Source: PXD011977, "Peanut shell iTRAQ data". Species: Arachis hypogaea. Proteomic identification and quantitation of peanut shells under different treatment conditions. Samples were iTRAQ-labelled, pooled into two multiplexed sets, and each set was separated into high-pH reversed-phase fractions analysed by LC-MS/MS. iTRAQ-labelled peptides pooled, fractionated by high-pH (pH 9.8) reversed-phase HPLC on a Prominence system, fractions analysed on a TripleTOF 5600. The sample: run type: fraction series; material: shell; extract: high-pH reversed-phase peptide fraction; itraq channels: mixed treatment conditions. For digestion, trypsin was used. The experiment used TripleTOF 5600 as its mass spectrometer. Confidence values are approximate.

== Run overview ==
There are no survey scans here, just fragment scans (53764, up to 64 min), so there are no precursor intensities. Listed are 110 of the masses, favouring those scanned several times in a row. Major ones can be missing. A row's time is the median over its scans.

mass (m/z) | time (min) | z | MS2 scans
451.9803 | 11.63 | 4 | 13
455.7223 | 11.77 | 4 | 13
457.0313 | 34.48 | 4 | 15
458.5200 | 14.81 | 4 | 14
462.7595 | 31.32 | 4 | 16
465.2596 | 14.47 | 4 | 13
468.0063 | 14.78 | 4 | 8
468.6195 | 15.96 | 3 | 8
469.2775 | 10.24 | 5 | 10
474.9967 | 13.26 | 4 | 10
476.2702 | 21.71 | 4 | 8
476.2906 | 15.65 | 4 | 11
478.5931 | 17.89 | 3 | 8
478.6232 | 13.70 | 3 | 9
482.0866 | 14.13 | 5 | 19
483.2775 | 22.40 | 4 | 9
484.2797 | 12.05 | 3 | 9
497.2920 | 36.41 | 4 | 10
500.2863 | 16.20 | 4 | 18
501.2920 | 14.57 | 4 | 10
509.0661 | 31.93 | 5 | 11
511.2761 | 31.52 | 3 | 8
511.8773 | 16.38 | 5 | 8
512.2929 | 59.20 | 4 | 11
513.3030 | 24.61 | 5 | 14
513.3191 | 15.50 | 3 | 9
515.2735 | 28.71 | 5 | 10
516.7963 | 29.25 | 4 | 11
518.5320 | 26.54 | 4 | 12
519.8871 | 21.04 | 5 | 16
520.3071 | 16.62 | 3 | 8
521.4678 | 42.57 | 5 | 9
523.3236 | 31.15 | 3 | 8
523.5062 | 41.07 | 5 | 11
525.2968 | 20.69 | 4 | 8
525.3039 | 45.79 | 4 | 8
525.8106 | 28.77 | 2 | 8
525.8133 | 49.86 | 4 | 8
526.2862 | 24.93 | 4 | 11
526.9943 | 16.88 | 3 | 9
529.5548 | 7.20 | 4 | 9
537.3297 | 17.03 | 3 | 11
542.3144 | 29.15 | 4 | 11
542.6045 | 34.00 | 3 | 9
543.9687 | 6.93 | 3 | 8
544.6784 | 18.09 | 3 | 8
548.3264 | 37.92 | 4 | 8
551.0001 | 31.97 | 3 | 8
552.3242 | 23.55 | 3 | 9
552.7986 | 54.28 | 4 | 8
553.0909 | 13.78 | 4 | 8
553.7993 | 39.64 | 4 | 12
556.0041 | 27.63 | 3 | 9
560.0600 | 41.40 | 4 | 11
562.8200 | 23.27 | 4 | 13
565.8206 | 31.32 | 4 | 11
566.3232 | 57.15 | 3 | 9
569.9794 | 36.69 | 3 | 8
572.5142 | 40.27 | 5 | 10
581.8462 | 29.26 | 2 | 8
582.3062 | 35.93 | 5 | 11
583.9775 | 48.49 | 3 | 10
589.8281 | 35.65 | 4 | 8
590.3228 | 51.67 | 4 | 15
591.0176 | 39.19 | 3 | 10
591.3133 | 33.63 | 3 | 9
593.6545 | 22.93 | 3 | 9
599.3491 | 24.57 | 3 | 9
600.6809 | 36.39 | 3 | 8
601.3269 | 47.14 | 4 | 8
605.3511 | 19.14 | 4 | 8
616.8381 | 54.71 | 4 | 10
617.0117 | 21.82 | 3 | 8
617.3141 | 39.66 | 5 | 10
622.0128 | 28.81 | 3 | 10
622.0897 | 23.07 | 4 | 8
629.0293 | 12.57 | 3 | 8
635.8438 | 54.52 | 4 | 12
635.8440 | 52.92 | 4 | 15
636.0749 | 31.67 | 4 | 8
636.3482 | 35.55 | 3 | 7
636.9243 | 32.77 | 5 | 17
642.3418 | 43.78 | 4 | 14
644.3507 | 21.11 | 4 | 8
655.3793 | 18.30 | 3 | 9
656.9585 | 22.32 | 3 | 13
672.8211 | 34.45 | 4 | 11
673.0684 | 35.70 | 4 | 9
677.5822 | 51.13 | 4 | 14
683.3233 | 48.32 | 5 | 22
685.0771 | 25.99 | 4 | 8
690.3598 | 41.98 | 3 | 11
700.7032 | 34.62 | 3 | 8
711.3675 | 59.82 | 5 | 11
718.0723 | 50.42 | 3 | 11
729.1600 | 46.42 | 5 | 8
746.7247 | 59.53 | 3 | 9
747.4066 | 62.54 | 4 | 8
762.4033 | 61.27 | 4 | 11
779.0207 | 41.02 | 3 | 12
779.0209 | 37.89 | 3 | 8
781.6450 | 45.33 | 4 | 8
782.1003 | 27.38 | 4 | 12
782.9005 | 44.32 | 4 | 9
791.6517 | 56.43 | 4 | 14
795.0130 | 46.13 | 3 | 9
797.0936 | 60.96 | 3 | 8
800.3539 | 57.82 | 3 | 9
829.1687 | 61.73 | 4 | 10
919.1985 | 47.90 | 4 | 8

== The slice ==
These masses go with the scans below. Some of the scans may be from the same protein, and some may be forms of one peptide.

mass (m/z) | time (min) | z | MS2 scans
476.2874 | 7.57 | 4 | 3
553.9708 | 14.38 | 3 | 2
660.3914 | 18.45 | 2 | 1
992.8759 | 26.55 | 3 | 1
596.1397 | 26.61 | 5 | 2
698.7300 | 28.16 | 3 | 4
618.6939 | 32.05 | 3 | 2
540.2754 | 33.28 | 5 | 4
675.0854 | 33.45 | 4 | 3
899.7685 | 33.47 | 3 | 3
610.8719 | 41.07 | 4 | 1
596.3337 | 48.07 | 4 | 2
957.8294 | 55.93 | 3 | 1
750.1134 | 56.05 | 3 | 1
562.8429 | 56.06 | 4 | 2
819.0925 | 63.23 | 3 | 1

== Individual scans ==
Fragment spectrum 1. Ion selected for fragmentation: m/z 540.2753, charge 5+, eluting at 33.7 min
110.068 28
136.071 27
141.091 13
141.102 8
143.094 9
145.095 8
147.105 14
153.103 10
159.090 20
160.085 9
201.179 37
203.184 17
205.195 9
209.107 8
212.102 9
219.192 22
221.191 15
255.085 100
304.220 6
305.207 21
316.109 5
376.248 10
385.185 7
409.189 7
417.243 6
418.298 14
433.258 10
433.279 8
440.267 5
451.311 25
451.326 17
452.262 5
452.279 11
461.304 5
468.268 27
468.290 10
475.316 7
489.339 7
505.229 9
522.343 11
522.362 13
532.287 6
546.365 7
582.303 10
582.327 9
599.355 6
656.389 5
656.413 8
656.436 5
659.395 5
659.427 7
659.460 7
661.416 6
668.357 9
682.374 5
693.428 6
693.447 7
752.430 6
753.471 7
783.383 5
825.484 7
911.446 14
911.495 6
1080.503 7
Candidate sequences:
- (itraq8)-YAEDQVAFFNDYAEAHAK(itraq8)	90%
Source protein: L-ascorbate peroxidase (Ahy_A07g033732, A0A445CA13)
Ions assigned:
- 451.311: y1
- 468.268: b1
- 522.362: y2
- 659.427: y3
- 668.357: b3
- 783.383: b4
- 911.446: b5

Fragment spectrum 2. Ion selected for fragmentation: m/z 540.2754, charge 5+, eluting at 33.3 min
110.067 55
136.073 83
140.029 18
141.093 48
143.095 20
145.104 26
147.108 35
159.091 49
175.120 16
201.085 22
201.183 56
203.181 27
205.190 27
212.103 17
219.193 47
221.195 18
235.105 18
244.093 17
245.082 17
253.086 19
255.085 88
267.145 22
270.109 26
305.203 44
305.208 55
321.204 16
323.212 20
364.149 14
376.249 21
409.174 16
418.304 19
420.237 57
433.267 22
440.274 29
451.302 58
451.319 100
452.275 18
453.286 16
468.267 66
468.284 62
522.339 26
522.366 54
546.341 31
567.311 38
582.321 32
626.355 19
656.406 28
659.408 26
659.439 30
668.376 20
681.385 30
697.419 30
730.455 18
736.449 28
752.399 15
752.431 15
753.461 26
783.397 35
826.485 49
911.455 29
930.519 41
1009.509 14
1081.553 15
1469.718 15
Same precursor as scan 1 and at about the same time. Recurring here: scan 1's b4, b5, y1 and y2.
Candidate sequences:
- (itraq8)-YAEDQVAFFNDYAEAHAK(itraq8)	99%
Source protein: L-ascorbate peroxidase (Ahy_A07g033732, A0A445CA13)
Ions assigned:
- 440.274: a1
- 451.319: y1
- 468.284: b1
- 522.366: y2
- 659.408: y3
- 730.455: y4
- 783.397: b4
- 911.455: b5
- 930.519: y6
- 1081.553: b7
- 1469.718: y10

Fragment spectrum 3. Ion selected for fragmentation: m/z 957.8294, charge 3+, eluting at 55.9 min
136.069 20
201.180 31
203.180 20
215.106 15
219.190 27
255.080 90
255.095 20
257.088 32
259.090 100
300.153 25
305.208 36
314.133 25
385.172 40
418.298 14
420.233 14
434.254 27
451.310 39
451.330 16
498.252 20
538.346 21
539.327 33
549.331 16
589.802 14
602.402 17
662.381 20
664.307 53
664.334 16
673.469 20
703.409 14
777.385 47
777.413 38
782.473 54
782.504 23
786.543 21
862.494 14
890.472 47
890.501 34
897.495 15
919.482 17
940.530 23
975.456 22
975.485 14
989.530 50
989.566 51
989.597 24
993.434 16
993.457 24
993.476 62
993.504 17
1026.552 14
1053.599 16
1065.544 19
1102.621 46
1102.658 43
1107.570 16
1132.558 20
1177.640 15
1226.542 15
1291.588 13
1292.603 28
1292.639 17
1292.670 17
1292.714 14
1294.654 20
Candidate sequences:
- (itraq8)-DEDLLVLPTDAVLFEDPSFK(itraq8)	98%
Source protein: L-ascorbate peroxidase (Ahy_A07g033732, A0A445CA13)
Ions assigned:
- 314.133: PTD internal
- 385.172: PTDA internal
- 420.233: b1
- 451.310: y1
- 664.307: b3
- 777.385: b4
- 777.413: y11-H2O²⁺
- 782.473: y4
- 890.472: b5
- 897.495: y5
- 989.530: b6
- 1026.552: y6
- 1102.621: b7

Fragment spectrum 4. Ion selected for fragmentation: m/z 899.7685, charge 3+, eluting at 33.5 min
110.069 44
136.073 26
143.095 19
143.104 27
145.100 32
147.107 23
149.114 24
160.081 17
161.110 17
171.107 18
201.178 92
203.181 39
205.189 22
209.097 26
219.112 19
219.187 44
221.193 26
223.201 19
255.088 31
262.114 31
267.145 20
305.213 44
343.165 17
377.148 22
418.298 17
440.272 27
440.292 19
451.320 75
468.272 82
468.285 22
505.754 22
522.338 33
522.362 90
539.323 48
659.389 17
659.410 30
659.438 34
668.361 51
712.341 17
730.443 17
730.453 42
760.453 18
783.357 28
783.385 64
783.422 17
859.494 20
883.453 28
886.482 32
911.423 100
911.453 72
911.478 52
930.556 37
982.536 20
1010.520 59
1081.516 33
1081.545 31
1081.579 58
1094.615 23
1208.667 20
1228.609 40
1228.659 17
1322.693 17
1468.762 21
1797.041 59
The same neutral mass as scan 1, at another charge and at about the same time. The peaks in common include scan 1's b1, b3, b4, b5, y1 and y2.
Candidate sequences:
- (itraq8)-YAEDQVAFFNDYAEAHAK(itraq8)	99%
Source protein: L-ascorbate peroxidase (Ahy_A07g033732, A0A445CA13)
Ions assigned:
- 110.069: imm H
- 136.073: imm Y
- 305.213: cleaved tag
- 377.148: FND internal
- 451.320: y1
- 468.272: b1
- 522.362: y2
- 539.323: b2
- 659.410: y3
- 668.361: b3
- 730.453: y4
- 783.385: b4
- 859.494: y5
- 883.453: a5
- 911.453: b5
- 1010.520: b6
- 1081.545: b7
- 1228.609: b8

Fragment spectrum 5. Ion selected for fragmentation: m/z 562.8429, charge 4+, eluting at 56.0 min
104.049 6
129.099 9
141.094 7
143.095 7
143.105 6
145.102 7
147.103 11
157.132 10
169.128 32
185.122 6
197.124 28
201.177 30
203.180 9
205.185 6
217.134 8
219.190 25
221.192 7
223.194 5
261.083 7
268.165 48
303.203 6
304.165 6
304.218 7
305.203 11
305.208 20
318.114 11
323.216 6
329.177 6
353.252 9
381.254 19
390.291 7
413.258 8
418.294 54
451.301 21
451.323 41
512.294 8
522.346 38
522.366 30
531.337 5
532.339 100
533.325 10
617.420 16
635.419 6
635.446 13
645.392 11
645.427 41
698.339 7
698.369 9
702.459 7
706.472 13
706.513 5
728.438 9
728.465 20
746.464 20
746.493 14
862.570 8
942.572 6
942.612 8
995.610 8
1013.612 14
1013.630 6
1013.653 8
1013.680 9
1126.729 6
Candidate sequences:
- (itraq8)-INLTPVALMEGVALAK(itraq8)	99%
Source protein: Glutathione reductase (Ahy_B06g079905, A0A444YGG9)
Ions assigned:
- 268.165: PVA internal
- 318.114: MEG internal
- 418.294: b1
- 451.323: y1
- 512.294: PVALM internal
- 522.346: y2
- 532.339: b2
- 617.420: a3
- 635.446: y3
- 645.427: b3
- 706.472: y4
- 728.465: b4-H2O
- 746.464: b4
- 862.570: y6
- 995.610: b7-H2O
- 1013.630: b7
- 1126.729: b8

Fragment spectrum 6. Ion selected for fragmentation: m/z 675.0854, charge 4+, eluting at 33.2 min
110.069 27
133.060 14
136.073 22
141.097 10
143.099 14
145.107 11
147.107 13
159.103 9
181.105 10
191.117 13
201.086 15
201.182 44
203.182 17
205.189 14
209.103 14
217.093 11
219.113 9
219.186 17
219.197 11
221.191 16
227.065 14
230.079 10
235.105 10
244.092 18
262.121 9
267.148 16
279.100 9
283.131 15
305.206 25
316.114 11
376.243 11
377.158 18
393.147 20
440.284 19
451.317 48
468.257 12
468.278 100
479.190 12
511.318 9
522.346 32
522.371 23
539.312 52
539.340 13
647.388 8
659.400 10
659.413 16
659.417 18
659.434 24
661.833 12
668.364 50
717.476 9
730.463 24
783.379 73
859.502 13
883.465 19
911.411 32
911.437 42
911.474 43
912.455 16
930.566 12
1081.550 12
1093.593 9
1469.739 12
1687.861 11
Same neutral mass as scan 1, in a different charge state. Recurring here: scan 1's b1, b3, b4, b5, y1 and y3.
Candidate sequences:
- (itraq8)-YAEDQVAFFNDYAEAHAK(itraq8)	99%
Source protein: L-ascorbate peroxidase (Ahy_A07g033732, A0A445CA13)
Ions assigned:
- 110.069: imm H
- 191.117: AF-CO internal
- 201.086: AE internal
- 209.103: AH internal
- 219.113: AF internal
- 230.079: ND internal
- 235.105: YA internal
- 244.092: DQ internal
- 262.121: FN internal
- 279.100: DY internal
- 316.114: AED internal
- 440.284: a1
- 451.317: y1
- 468.278: b1
- 511.318: a2
- 522.346: y2
- 539.312: b2
- 659.413: y3
- 661.833: y9²⁺
- 668.364: b3
- 730.463: y4
- 783.379: b4
- 859.502: y5
- 911.437: b5
- 1081.550: b7
- 1093.593: y7
- 1469.739: y10
- 1687.861: y12

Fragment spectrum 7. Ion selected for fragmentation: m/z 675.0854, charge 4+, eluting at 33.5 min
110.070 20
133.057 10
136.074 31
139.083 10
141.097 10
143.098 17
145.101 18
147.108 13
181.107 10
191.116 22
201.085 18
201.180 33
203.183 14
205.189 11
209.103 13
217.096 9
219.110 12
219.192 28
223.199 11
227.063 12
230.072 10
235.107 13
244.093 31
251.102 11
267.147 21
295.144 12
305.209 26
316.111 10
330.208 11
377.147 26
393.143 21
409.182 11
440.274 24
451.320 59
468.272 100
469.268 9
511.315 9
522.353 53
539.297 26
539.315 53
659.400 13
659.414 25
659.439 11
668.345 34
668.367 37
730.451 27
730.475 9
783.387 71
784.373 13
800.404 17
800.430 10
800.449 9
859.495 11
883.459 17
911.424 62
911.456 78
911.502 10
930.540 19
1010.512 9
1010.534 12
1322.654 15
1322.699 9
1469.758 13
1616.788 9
The same precursor as scan 6 and at about the same time. Recurring here: that scan's b4, b5, y1, y2, y3, y4, y5 and y10.
Candidate sequences:
- (itraq8)-YAEDQVAFFNDYAEAHAK(itraq8)	99%
Source protein: L-ascorbate peroxidase (Ahy_A07g033732, A0A445CA13)
Ions assigned:
- 110.070: imm H
- 136.074: imm Y
- 181.107: AH-CO internal
- 209.103: AH internal
- 235.107: YA internal
- 244.093: DQ internal
- 267.147: FF-CO internal
- 295.144: FF internal
- 330.208: y3²⁺
- 377.147: FND internal
- 393.143: NDY internal
- 409.182: AEAH internal
- 440.274: a1
- 451.320: y1
- 468.272: b1
- 511.315: a2
- 522.353: y2
- 539.315: b2
- 659.414: y3
- 668.345: b3
- 730.451: y4
- 783.387: b4
- 800.404: y11-NH3²⁺
- 859.495: y5
- 911.456: b5
- 930.540: y6
- 1010.512: b6
- 1322.654: y9
- 1469.758: y10
- 1616.788: y11

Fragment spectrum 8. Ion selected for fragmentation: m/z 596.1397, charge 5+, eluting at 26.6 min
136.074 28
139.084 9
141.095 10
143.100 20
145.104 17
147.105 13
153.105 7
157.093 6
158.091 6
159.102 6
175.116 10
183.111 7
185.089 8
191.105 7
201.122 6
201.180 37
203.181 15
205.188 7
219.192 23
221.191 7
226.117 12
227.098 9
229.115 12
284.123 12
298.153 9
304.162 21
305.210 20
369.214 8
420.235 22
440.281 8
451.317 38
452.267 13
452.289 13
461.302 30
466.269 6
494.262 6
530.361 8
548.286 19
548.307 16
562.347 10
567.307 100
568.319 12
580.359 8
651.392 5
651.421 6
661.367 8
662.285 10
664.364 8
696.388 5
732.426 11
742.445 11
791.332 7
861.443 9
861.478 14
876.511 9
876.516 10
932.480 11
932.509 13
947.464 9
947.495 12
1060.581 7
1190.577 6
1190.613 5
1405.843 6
Candidate sequences:
- (itraq8)-FDPPEGIVLDPSPK(itraq8)PQAEK(itraq8)	99%
Source protein: L-ascorbate peroxidase (Ahy_A07g033732, A0A445CA13)
Ions assigned:
- 284.123: PEG internal
- 305.210: cleaved tag
- 451.317: y1
- 452.289: b1
- 494.262: PPEGI internal
- 562.347: y2-H2O
- 567.307: b2
- 580.359: y2
- 651.392: y3
- 664.364: b3
- 876.511: y5
- 947.464: b6
- 1060.581: b7
- 1405.843: y7

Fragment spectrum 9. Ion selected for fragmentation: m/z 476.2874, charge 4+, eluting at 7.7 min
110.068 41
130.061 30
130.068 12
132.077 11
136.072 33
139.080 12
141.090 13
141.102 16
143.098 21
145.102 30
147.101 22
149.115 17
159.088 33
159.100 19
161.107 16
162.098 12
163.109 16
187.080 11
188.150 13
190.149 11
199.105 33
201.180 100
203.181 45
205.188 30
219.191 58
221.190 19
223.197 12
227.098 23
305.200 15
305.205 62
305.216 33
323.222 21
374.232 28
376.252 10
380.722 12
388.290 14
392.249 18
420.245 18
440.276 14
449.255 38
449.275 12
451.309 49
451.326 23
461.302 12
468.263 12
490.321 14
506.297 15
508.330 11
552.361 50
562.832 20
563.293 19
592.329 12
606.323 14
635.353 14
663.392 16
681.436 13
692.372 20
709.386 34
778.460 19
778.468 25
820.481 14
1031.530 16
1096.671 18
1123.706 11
Candidate sequences:
- (itraq8)-SGWGK(itraq8)PETK(itraq8)	90%
Source protein: L-ascorbate peroxidase (Ahy_A07g033732, A0A445CA13)
Ions assigned:
- 305.216: cleaved tag
- 380.722: y4-H2O²⁺
- 392.249: b1
- 449.275: b2
- 451.326: y1
- 552.361: y2
- 562.832: b5²⁺
- 635.353: b3
- 663.392: y3-H2O
- 692.372: b4
- 778.460: y4

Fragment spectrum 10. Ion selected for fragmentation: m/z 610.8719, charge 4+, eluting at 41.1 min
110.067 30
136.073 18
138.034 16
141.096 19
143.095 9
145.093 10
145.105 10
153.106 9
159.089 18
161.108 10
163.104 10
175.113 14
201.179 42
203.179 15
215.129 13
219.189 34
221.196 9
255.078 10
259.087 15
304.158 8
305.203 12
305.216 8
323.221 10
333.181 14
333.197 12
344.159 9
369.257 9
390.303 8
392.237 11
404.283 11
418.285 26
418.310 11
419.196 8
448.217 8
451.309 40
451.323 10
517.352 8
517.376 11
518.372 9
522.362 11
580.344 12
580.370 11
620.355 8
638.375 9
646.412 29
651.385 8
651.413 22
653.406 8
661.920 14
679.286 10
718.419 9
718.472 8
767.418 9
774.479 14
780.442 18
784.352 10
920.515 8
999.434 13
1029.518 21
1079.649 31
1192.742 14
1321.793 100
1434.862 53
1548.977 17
Candidate sequences:
- (itraq8)-K(itraq8)VNELELLLEAEK(itraq8)	99%
Source protein: WIT1/2 N-terminal helical bundle domain-containing protein (Ahy_A03g016214, A0A445E2K3)
Ions assigned:
- 369.257: b1²⁺
- 451.323: y1
- 580.370: y2
- 651.385: y3
- 774.479: b8²⁺
- 780.442: y4
- 1079.649: b4
- 1192.742: b5
- 1321.793: b6
- 1434.862: b7

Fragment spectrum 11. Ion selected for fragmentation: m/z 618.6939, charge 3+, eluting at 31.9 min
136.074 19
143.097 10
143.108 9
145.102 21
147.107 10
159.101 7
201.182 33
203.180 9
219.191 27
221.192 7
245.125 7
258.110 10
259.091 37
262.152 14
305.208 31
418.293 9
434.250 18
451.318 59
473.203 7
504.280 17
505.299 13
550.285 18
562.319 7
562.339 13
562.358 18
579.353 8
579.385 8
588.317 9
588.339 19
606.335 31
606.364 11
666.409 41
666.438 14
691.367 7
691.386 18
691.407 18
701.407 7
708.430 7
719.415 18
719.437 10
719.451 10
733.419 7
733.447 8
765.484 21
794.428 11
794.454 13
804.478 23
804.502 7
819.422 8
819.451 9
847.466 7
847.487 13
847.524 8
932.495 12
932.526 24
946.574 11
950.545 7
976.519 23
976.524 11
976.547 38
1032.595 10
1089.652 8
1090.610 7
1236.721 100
Candidate sequences:
- (itraq8)-EATIQEIVSQK(itraq8)	99%
Source protein: WIT1/2 N-terminal helical bundle domain-containing protein (Ahy_A03g016214, A0A445E2K3)
Ions assigned:
- 434.250: b1
- 451.318: y1
- 505.299: b2
- 562.358: y2-NH3
- 579.385: y2
- 588.339: b3-H2O
- 606.335: b3
- 666.409: y3
- 701.407: b4-H2O
- 719.415: b4
- 765.484: y4
- 847.487: b5
- 976.524: b6

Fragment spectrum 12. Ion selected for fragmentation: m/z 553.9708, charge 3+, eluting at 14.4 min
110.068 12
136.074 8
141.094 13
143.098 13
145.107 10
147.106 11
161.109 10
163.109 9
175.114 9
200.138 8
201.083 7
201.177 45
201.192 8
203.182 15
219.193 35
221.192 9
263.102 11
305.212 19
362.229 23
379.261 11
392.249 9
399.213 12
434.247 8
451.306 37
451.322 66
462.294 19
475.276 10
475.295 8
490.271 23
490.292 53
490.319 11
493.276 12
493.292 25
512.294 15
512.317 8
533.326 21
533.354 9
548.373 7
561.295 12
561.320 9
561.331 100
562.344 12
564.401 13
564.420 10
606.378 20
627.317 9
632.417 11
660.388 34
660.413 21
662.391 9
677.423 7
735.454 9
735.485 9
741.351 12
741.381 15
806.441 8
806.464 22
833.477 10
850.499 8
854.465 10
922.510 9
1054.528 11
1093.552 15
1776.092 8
Candidate sequences:
- (itraq8)-STIAELNDLHSR	99%
Source protein: WIT1/2 N-terminal helical bundle domain-containing protein (Ahy_A03g016214, A0A445E2K3)
Ions assigned:
- 305.212: cleaved tag
- 392.249: b1
- 399.213: y3
- 475.276: b2-H2O
- 493.292: b2
- 512.294: y4
- 606.378: b3
- 627.317: y5
- 677.423: b4
- 741.351: y6
- 806.464: b5
- 854.465: y7
- 1054.528: y9

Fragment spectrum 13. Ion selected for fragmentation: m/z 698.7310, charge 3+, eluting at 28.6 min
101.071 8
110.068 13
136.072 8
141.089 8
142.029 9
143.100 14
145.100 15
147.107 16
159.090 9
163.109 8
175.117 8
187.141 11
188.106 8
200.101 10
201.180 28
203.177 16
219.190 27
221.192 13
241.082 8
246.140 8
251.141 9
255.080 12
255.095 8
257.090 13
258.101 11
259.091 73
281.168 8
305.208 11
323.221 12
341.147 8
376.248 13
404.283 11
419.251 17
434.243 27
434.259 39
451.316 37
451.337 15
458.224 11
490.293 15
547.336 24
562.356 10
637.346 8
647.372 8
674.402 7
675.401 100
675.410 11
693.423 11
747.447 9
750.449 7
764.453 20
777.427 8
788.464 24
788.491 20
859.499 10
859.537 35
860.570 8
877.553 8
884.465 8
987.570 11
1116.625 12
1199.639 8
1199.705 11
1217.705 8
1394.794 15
Candidate sequences:
- (itraq8)-ELQLAQETIANQK(itraq8)	99%
Source protein: WIT1/2 N-terminal helical bundle domain-containing protein (Ahy_A03g016214, A0A445E2K3)
Ions assigned:
- 101.071: imm Q
- 434.259: b1
- 451.316: y1
- 547.336: b2
- 562.356: y2-NH3
- 675.401: b3
- 675.410: y3-H2O
- 693.423: y3
- 764.453: y4
- 788.491: b4
- 877.553: y5
- 987.570: b6
- 1116.625: b7
- 1199.639: b8-H2O

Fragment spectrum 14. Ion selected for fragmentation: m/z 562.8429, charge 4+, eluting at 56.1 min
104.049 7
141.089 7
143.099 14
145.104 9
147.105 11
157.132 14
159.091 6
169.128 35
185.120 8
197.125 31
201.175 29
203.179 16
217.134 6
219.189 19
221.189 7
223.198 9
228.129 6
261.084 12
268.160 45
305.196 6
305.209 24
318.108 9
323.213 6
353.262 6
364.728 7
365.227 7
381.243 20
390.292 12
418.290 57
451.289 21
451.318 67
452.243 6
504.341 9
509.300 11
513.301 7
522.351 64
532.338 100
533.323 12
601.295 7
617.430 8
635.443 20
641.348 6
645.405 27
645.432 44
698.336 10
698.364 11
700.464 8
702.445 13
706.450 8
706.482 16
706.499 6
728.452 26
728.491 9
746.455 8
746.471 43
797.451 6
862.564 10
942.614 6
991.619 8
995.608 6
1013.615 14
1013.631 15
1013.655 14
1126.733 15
Same precursor as scan 5 and at about the same time. Recurring here: that scan's b4, b7, b8, y1, y2, y3, y4 and y6.
Candidate sequences:
- (itraq8)-INLTPVALMEGVALAK(itraq8)	99%
Source protein: Glutathione reductase (Ahy_B06g079905, A0A444YGG9)
Ions assigned:
- 418.290: b1
- 451.318: y1
- 504.341: a2
- 522.351: y2
- 532.338: b2
- 617.430: a3
- 635.443: y3
- 645.432: b3
- 706.482: y4
- 728.452: b4-H2O
- 746.471: b4
- 862.564: y6
- 991.619: y7
- 995.608: b7-H2O
- 1013.631: b7
- 1126.733: b8

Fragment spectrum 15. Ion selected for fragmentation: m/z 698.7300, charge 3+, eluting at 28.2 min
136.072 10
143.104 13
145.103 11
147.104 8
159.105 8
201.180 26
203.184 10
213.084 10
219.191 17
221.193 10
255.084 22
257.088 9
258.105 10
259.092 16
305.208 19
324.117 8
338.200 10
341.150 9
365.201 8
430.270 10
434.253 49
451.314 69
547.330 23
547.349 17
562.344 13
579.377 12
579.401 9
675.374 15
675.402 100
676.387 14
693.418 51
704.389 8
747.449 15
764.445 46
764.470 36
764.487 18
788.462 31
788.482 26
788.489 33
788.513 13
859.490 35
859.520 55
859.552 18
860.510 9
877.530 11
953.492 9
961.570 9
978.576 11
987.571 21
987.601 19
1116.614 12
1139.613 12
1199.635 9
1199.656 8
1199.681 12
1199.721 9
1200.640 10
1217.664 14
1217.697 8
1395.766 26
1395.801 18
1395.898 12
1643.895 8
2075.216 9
The same precursor as scan 13 and at about the same time. Shared peaks include scan 13's b2, b3, b4, b6, b7, y1, y3 and y4.
Candidate sequences:
- (itraq8)-ELQLAQETIANQK(itraq8)	99%
Source protein: WIT1/2 N-terminal helical bundle domain-containing protein (Ahy_A03g016214, A0A445E2K3)
Ions assigned:
- 258.105: QE internal
- 434.253: b1
- 451.314: y1
- 547.330: b2
- 562.344: y2-NH3
- 579.377: y2
- 675.402: b3
- 676.387: y3-NH3
- 693.418: y3
- 764.445: y4
- 788.482: b4
- 859.520: b5
- 860.510: y5-NH3
- 877.530: y5
- 961.570: y6-NH3
- 978.576: y6
- 987.571: b6
- 1116.614: b7
- 1199.656: b8-H2O
- 1200.640: b8-NH3
- 1217.664: b8
- 1643.895: b12

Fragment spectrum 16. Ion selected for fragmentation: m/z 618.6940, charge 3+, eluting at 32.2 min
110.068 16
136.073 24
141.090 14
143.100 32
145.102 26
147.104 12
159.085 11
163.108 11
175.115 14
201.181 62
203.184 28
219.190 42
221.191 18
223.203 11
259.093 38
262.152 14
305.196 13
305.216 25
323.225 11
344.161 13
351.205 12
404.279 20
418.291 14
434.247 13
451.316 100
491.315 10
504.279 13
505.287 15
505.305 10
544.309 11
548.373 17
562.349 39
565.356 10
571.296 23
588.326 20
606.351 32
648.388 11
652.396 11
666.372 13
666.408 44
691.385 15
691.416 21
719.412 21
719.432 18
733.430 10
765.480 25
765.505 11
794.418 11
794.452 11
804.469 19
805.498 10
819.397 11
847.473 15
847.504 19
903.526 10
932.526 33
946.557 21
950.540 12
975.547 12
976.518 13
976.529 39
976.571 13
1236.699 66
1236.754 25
The same precursor as scan 11 and at about the same time. Recurring here: that scan's b1, b2, b4, b5, b6, y1, y3 and y4.
Candidate sequences:
- (itraq8)-EATIQEIVSQK(itraq8)	99%
Source protein: WIT1/2 N-terminal helical bundle domain-containing protein (Ahy_A03g016214, A0A445E2K3)
Ions assigned:
- 434.247: b1
- 451.316: y1
- 505.287: b2
- 562.349: y2-NH3
- 588.326: b3-H2O
- 606.351: b3
- 648.388: y3-H2O
- 666.408: y3
- 719.432: b4
- 765.480: y4
- 847.473: b5
- 976.529: b6

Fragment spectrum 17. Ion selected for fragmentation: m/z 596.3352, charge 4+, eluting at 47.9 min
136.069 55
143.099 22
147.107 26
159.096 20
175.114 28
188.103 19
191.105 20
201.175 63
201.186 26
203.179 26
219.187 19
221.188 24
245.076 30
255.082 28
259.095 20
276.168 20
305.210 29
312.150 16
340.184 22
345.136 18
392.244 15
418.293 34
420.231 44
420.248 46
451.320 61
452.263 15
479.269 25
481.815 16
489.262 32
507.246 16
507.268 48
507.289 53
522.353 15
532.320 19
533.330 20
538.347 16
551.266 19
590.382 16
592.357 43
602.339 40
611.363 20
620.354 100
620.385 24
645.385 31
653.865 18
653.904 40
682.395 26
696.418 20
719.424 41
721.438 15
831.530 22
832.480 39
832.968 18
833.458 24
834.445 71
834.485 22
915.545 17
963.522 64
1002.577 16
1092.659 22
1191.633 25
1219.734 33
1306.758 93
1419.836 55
Candidate sequences:
- (itraq8)-DSLVDELSQELELRK(itraq8)	99%
Source protein: WIT1/2 N-terminal helical bundle domain-containing protein (Ahy_A03g016214, A0A445E2K3)
Ions assigned:
- 305.210: cleaved tag
- 345.136: SQE internal
- 392.244: a1
- 451.320: y1
- 479.269: a2
- 481.815: y5²⁺
- 489.262: b2-H2O
- 507.268: b2
- 590.382: y2-NH3
- 592.357: a3
- 602.339: b3-H2O
- 620.354: b3
- 719.424: b4
- 831.530: y4-H2O
- 834.445: b5
- 1219.734: y7
- 1306.758: y8
- 1419.836: y9

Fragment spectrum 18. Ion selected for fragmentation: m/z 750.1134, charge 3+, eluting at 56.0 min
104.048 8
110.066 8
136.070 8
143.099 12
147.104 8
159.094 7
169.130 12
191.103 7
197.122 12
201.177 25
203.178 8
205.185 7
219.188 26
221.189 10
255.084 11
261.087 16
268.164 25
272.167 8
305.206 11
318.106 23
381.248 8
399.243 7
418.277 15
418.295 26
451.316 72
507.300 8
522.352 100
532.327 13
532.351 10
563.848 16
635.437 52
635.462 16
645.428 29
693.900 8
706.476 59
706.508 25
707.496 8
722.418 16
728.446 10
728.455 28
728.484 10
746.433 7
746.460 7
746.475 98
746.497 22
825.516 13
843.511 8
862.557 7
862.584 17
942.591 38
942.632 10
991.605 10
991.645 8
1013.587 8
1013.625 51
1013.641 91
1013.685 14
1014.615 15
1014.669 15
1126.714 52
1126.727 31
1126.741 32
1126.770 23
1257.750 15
Same neutral mass as scan 5, in a different charge state and at about the same time. Recurring here: scan 5's b4, b7, b8, y1, y2, y3, y4 and y6.
Candidate sequences:
- (itraq8)-INLTPVALMEGVALAK(itraq8)	99%
Source protein: Glutathione reductase (Ahy_B06g079905, A0A444YGG9)
Ions assigned:
- 268.164: PVA internal
- 381.248: PVAL internal
- 418.295: b1
- 451.316: y1
- 522.352: y2
- 635.437: y3
- 645.428: b3
- 706.476: y4
- 728.455: b4-H2O
- 746.475: b4
- 825.516: b5-H2O
- 843.511: b5
- 862.557: y6
- 942.591: b6
- 991.605: y7
- 1013.625: b7
- 1126.714: b8
- 1257.750: b9

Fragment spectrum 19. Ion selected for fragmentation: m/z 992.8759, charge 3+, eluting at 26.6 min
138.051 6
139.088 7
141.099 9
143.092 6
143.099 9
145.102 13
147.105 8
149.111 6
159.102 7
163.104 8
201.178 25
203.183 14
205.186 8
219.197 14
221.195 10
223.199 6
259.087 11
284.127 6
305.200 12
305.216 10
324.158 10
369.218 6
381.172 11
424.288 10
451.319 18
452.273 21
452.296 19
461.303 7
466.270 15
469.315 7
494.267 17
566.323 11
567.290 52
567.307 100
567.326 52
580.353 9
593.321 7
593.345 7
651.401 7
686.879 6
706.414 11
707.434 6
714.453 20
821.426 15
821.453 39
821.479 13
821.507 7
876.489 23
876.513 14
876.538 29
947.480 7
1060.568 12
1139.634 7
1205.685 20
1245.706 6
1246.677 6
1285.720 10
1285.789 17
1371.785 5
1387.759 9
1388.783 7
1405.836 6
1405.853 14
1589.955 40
The same neutral mass as scan 8, in a different charge state and at about the same time. Shared peaks include that scan's b2, b6, b7, y1, y2, y3, y5 and y7.
Candidate sequences:
- (itraq8)-FDPPEGIVLDPSPK(itraq8)PQAEK(itraq8)	99%
Source protein: L-ascorbate peroxidase (Ahy_A07g033732, A0A445CA13)
Ions assigned:
- 284.127: PEG internal
- 305.216: cleaved tag
- 324.158: PPE internal
- 424.288: a1
- 451.319: y1
- 452.273: b1
- 567.307: b2
- 580.353: y2
- 651.401: y3
- 876.513: y5
- 947.480: b6
- 1060.568: b7
- 1205.685: y17²⁺
- 1387.759: b10
- 1405.853: y7
- 1589.955: y9

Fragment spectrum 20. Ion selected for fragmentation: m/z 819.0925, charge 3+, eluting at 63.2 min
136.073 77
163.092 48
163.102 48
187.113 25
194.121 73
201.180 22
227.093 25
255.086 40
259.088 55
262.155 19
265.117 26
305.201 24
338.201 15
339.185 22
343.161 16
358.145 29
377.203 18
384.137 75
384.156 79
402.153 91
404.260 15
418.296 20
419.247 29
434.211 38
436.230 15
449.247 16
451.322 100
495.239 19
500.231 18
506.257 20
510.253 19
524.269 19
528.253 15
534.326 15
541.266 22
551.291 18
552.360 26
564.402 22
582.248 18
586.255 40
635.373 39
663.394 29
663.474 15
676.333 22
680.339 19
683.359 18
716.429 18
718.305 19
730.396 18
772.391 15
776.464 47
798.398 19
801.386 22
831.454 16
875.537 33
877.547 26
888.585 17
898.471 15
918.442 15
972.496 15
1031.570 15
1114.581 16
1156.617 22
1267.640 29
Candidate sequences: unidentified

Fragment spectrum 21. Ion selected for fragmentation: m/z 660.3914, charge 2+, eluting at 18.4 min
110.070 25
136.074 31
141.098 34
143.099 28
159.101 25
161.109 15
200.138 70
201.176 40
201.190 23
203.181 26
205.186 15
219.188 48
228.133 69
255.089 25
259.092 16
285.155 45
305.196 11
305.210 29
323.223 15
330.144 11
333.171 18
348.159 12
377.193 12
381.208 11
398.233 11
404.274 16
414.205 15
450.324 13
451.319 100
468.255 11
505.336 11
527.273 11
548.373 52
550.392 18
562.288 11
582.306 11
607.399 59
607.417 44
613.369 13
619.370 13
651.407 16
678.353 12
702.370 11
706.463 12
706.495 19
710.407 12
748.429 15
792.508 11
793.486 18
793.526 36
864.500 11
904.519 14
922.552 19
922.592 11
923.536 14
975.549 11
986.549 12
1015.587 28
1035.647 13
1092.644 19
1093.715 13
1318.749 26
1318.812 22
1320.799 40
Candidate sequences:
- NIGLESVGVK(itraq8)	99%
Source protein: Glutathione reductase (Ahy_B06g079905, A0A444YGG9)
Ions assigned:
- 200.138: a2
- 228.133: b2
- 285.155: b3
- 305.210: cleaved tag
- 381.208: b4-NH3
- 398.233: b4
- 451.319: y1
- 527.273: b5
- 550.392: y2
- 607.399: y3
- 706.463: y4
- 904.519: y6-H2O
- 922.552: y6
- 1035.647: y7
- 1092.644: y8

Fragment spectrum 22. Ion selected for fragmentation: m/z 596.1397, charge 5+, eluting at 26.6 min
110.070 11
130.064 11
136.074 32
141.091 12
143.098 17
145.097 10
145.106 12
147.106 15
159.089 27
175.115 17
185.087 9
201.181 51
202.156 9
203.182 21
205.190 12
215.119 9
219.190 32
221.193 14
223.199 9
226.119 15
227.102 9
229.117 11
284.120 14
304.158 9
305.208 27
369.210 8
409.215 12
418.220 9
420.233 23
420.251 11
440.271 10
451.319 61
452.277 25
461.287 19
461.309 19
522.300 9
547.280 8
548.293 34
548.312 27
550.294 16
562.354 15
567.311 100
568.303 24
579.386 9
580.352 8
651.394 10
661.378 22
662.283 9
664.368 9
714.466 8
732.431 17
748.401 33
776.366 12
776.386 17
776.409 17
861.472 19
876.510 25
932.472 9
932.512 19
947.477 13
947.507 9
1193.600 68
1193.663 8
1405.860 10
Same precursor as scan 8 and at about the same time. The peaks in common include that scan's b2, b3, b6, y1, y2, y3, y5 and y7.
Candidate sequences:
- (itraq8)-FDPPEGIVLDPSPK(itraq8)PQAEK(itraq8)	99%
Source protein: L-ascorbate peroxidase (Ahy_A07g033732, A0A445CA13)
Ions assigned:
- 451.319: y1
- 452.277: b1
- 562.354: y2-H2O
- 567.311: b2
- 580.352: y2
- 651.394: y3
- 664.368: b3
- 876.510: y5
- 947.477: b6
- 1405.860: y7

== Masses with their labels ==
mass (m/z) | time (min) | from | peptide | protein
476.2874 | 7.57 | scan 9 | (itraq8)-SGWGK(itraq8)PETK(itraq8) | L-ascorbate peroxidase (A0A445CA13)
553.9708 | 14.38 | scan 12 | (itraq8)-STIAELNDLHSR | WIT1/2 N-terminal helical bundle domain-containing protein (A0A445E2K3)
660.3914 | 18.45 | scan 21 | NIGLESVGVK(itraq8) | Glutathione reductase (A0A444YGG9)
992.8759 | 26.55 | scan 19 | (itraq8)-FDPPEGIVLDPSPK(itraq8)PQAEK(itraq8) | L-ascorbate peroxidase (A0A445CA13)
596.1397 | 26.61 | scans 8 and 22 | (itraq8)-FDPPEGIVLDPSPK(itraq8)PQAEK(itraq8) | L-ascorbate peroxidase (A0A445CA13)
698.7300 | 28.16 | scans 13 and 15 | (itraq8)-ELQLAQETIANQK(itraq8) | WIT1/2 N-terminal helical bundle domain-containing protein (A0A445E2K3)
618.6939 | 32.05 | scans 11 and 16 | (itraq8)-EATIQEIVSQK(itraq8) | WIT1/2 N-terminal helical bundle domain-containing protein (A0A445E2K3)
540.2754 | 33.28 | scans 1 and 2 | (itraq8)-YAEDQVAFFNDYAEAHAK(itraq8) | L-ascorbate peroxidase (A0A445CA13)
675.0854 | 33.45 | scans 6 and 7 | (itraq8)-YAEDQVAFFNDYAEAHAK(itraq8) | L-ascorbate peroxidase (A0A445CA13)
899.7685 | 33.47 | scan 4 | (itraq8)-YAEDQVAFFNDYAEAHAK(itraq8) | L-ascorbate peroxidase (A0A445CA13)
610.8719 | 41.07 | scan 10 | (itraq8)-K(itraq8)VNELELLLEAEK(itraq8) | WIT1/2 N-terminal helical bundle domain-containing protein (A0A445E2K3)
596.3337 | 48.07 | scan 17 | (itraq8)-DSLVDELSQELELRK(itraq8) | WIT1/2 N-terminal helical bundle domain-containing protein (A0A445E2K3)
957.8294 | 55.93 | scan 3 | (itraq8)-DEDLLVLPTDAVLFEDPSFK(itraq8) | L-ascorbate peroxidase (A0A445CA13)
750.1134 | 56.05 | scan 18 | (itraq8)-INLTPVALMEGVALAK(itraq8) | Glutathione reductase (A0A444YGG9)
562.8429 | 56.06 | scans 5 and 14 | (itraq8)-INLTPVALMEGVALAK(itraq8) | Glutathione reductase (A0A444YGG9)
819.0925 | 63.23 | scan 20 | no label | -

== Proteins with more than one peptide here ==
- Scans 1, 2, 3, 4, 6, 7, 8, 9, 19 and 22: 4 peptides of L-ascorbate peroxidase (Ahy_A07g033732, A0A445CA13). These scans cover residues 274-282, 316-335, 341-358 and 366-384 of its 457 residues.
- Scans 5, 14, 18 and 21: 2 peptides of Glutathione reductase (Ahy_B06g079905, A0A444YGG9). These scans cover residues 507-516 and 546-561 of its 711 residues.
- Scans 10, 11, 12, 13, 15, 16 and 17: 5 peptides of WIT1/2 N-terminal helical bundle domain-containing protein (Ahy_A03g016214, A0A445E2K3). These scans cover residues 302-316, 619-631, 905-927 and 1212-1224 of its 1357 residues.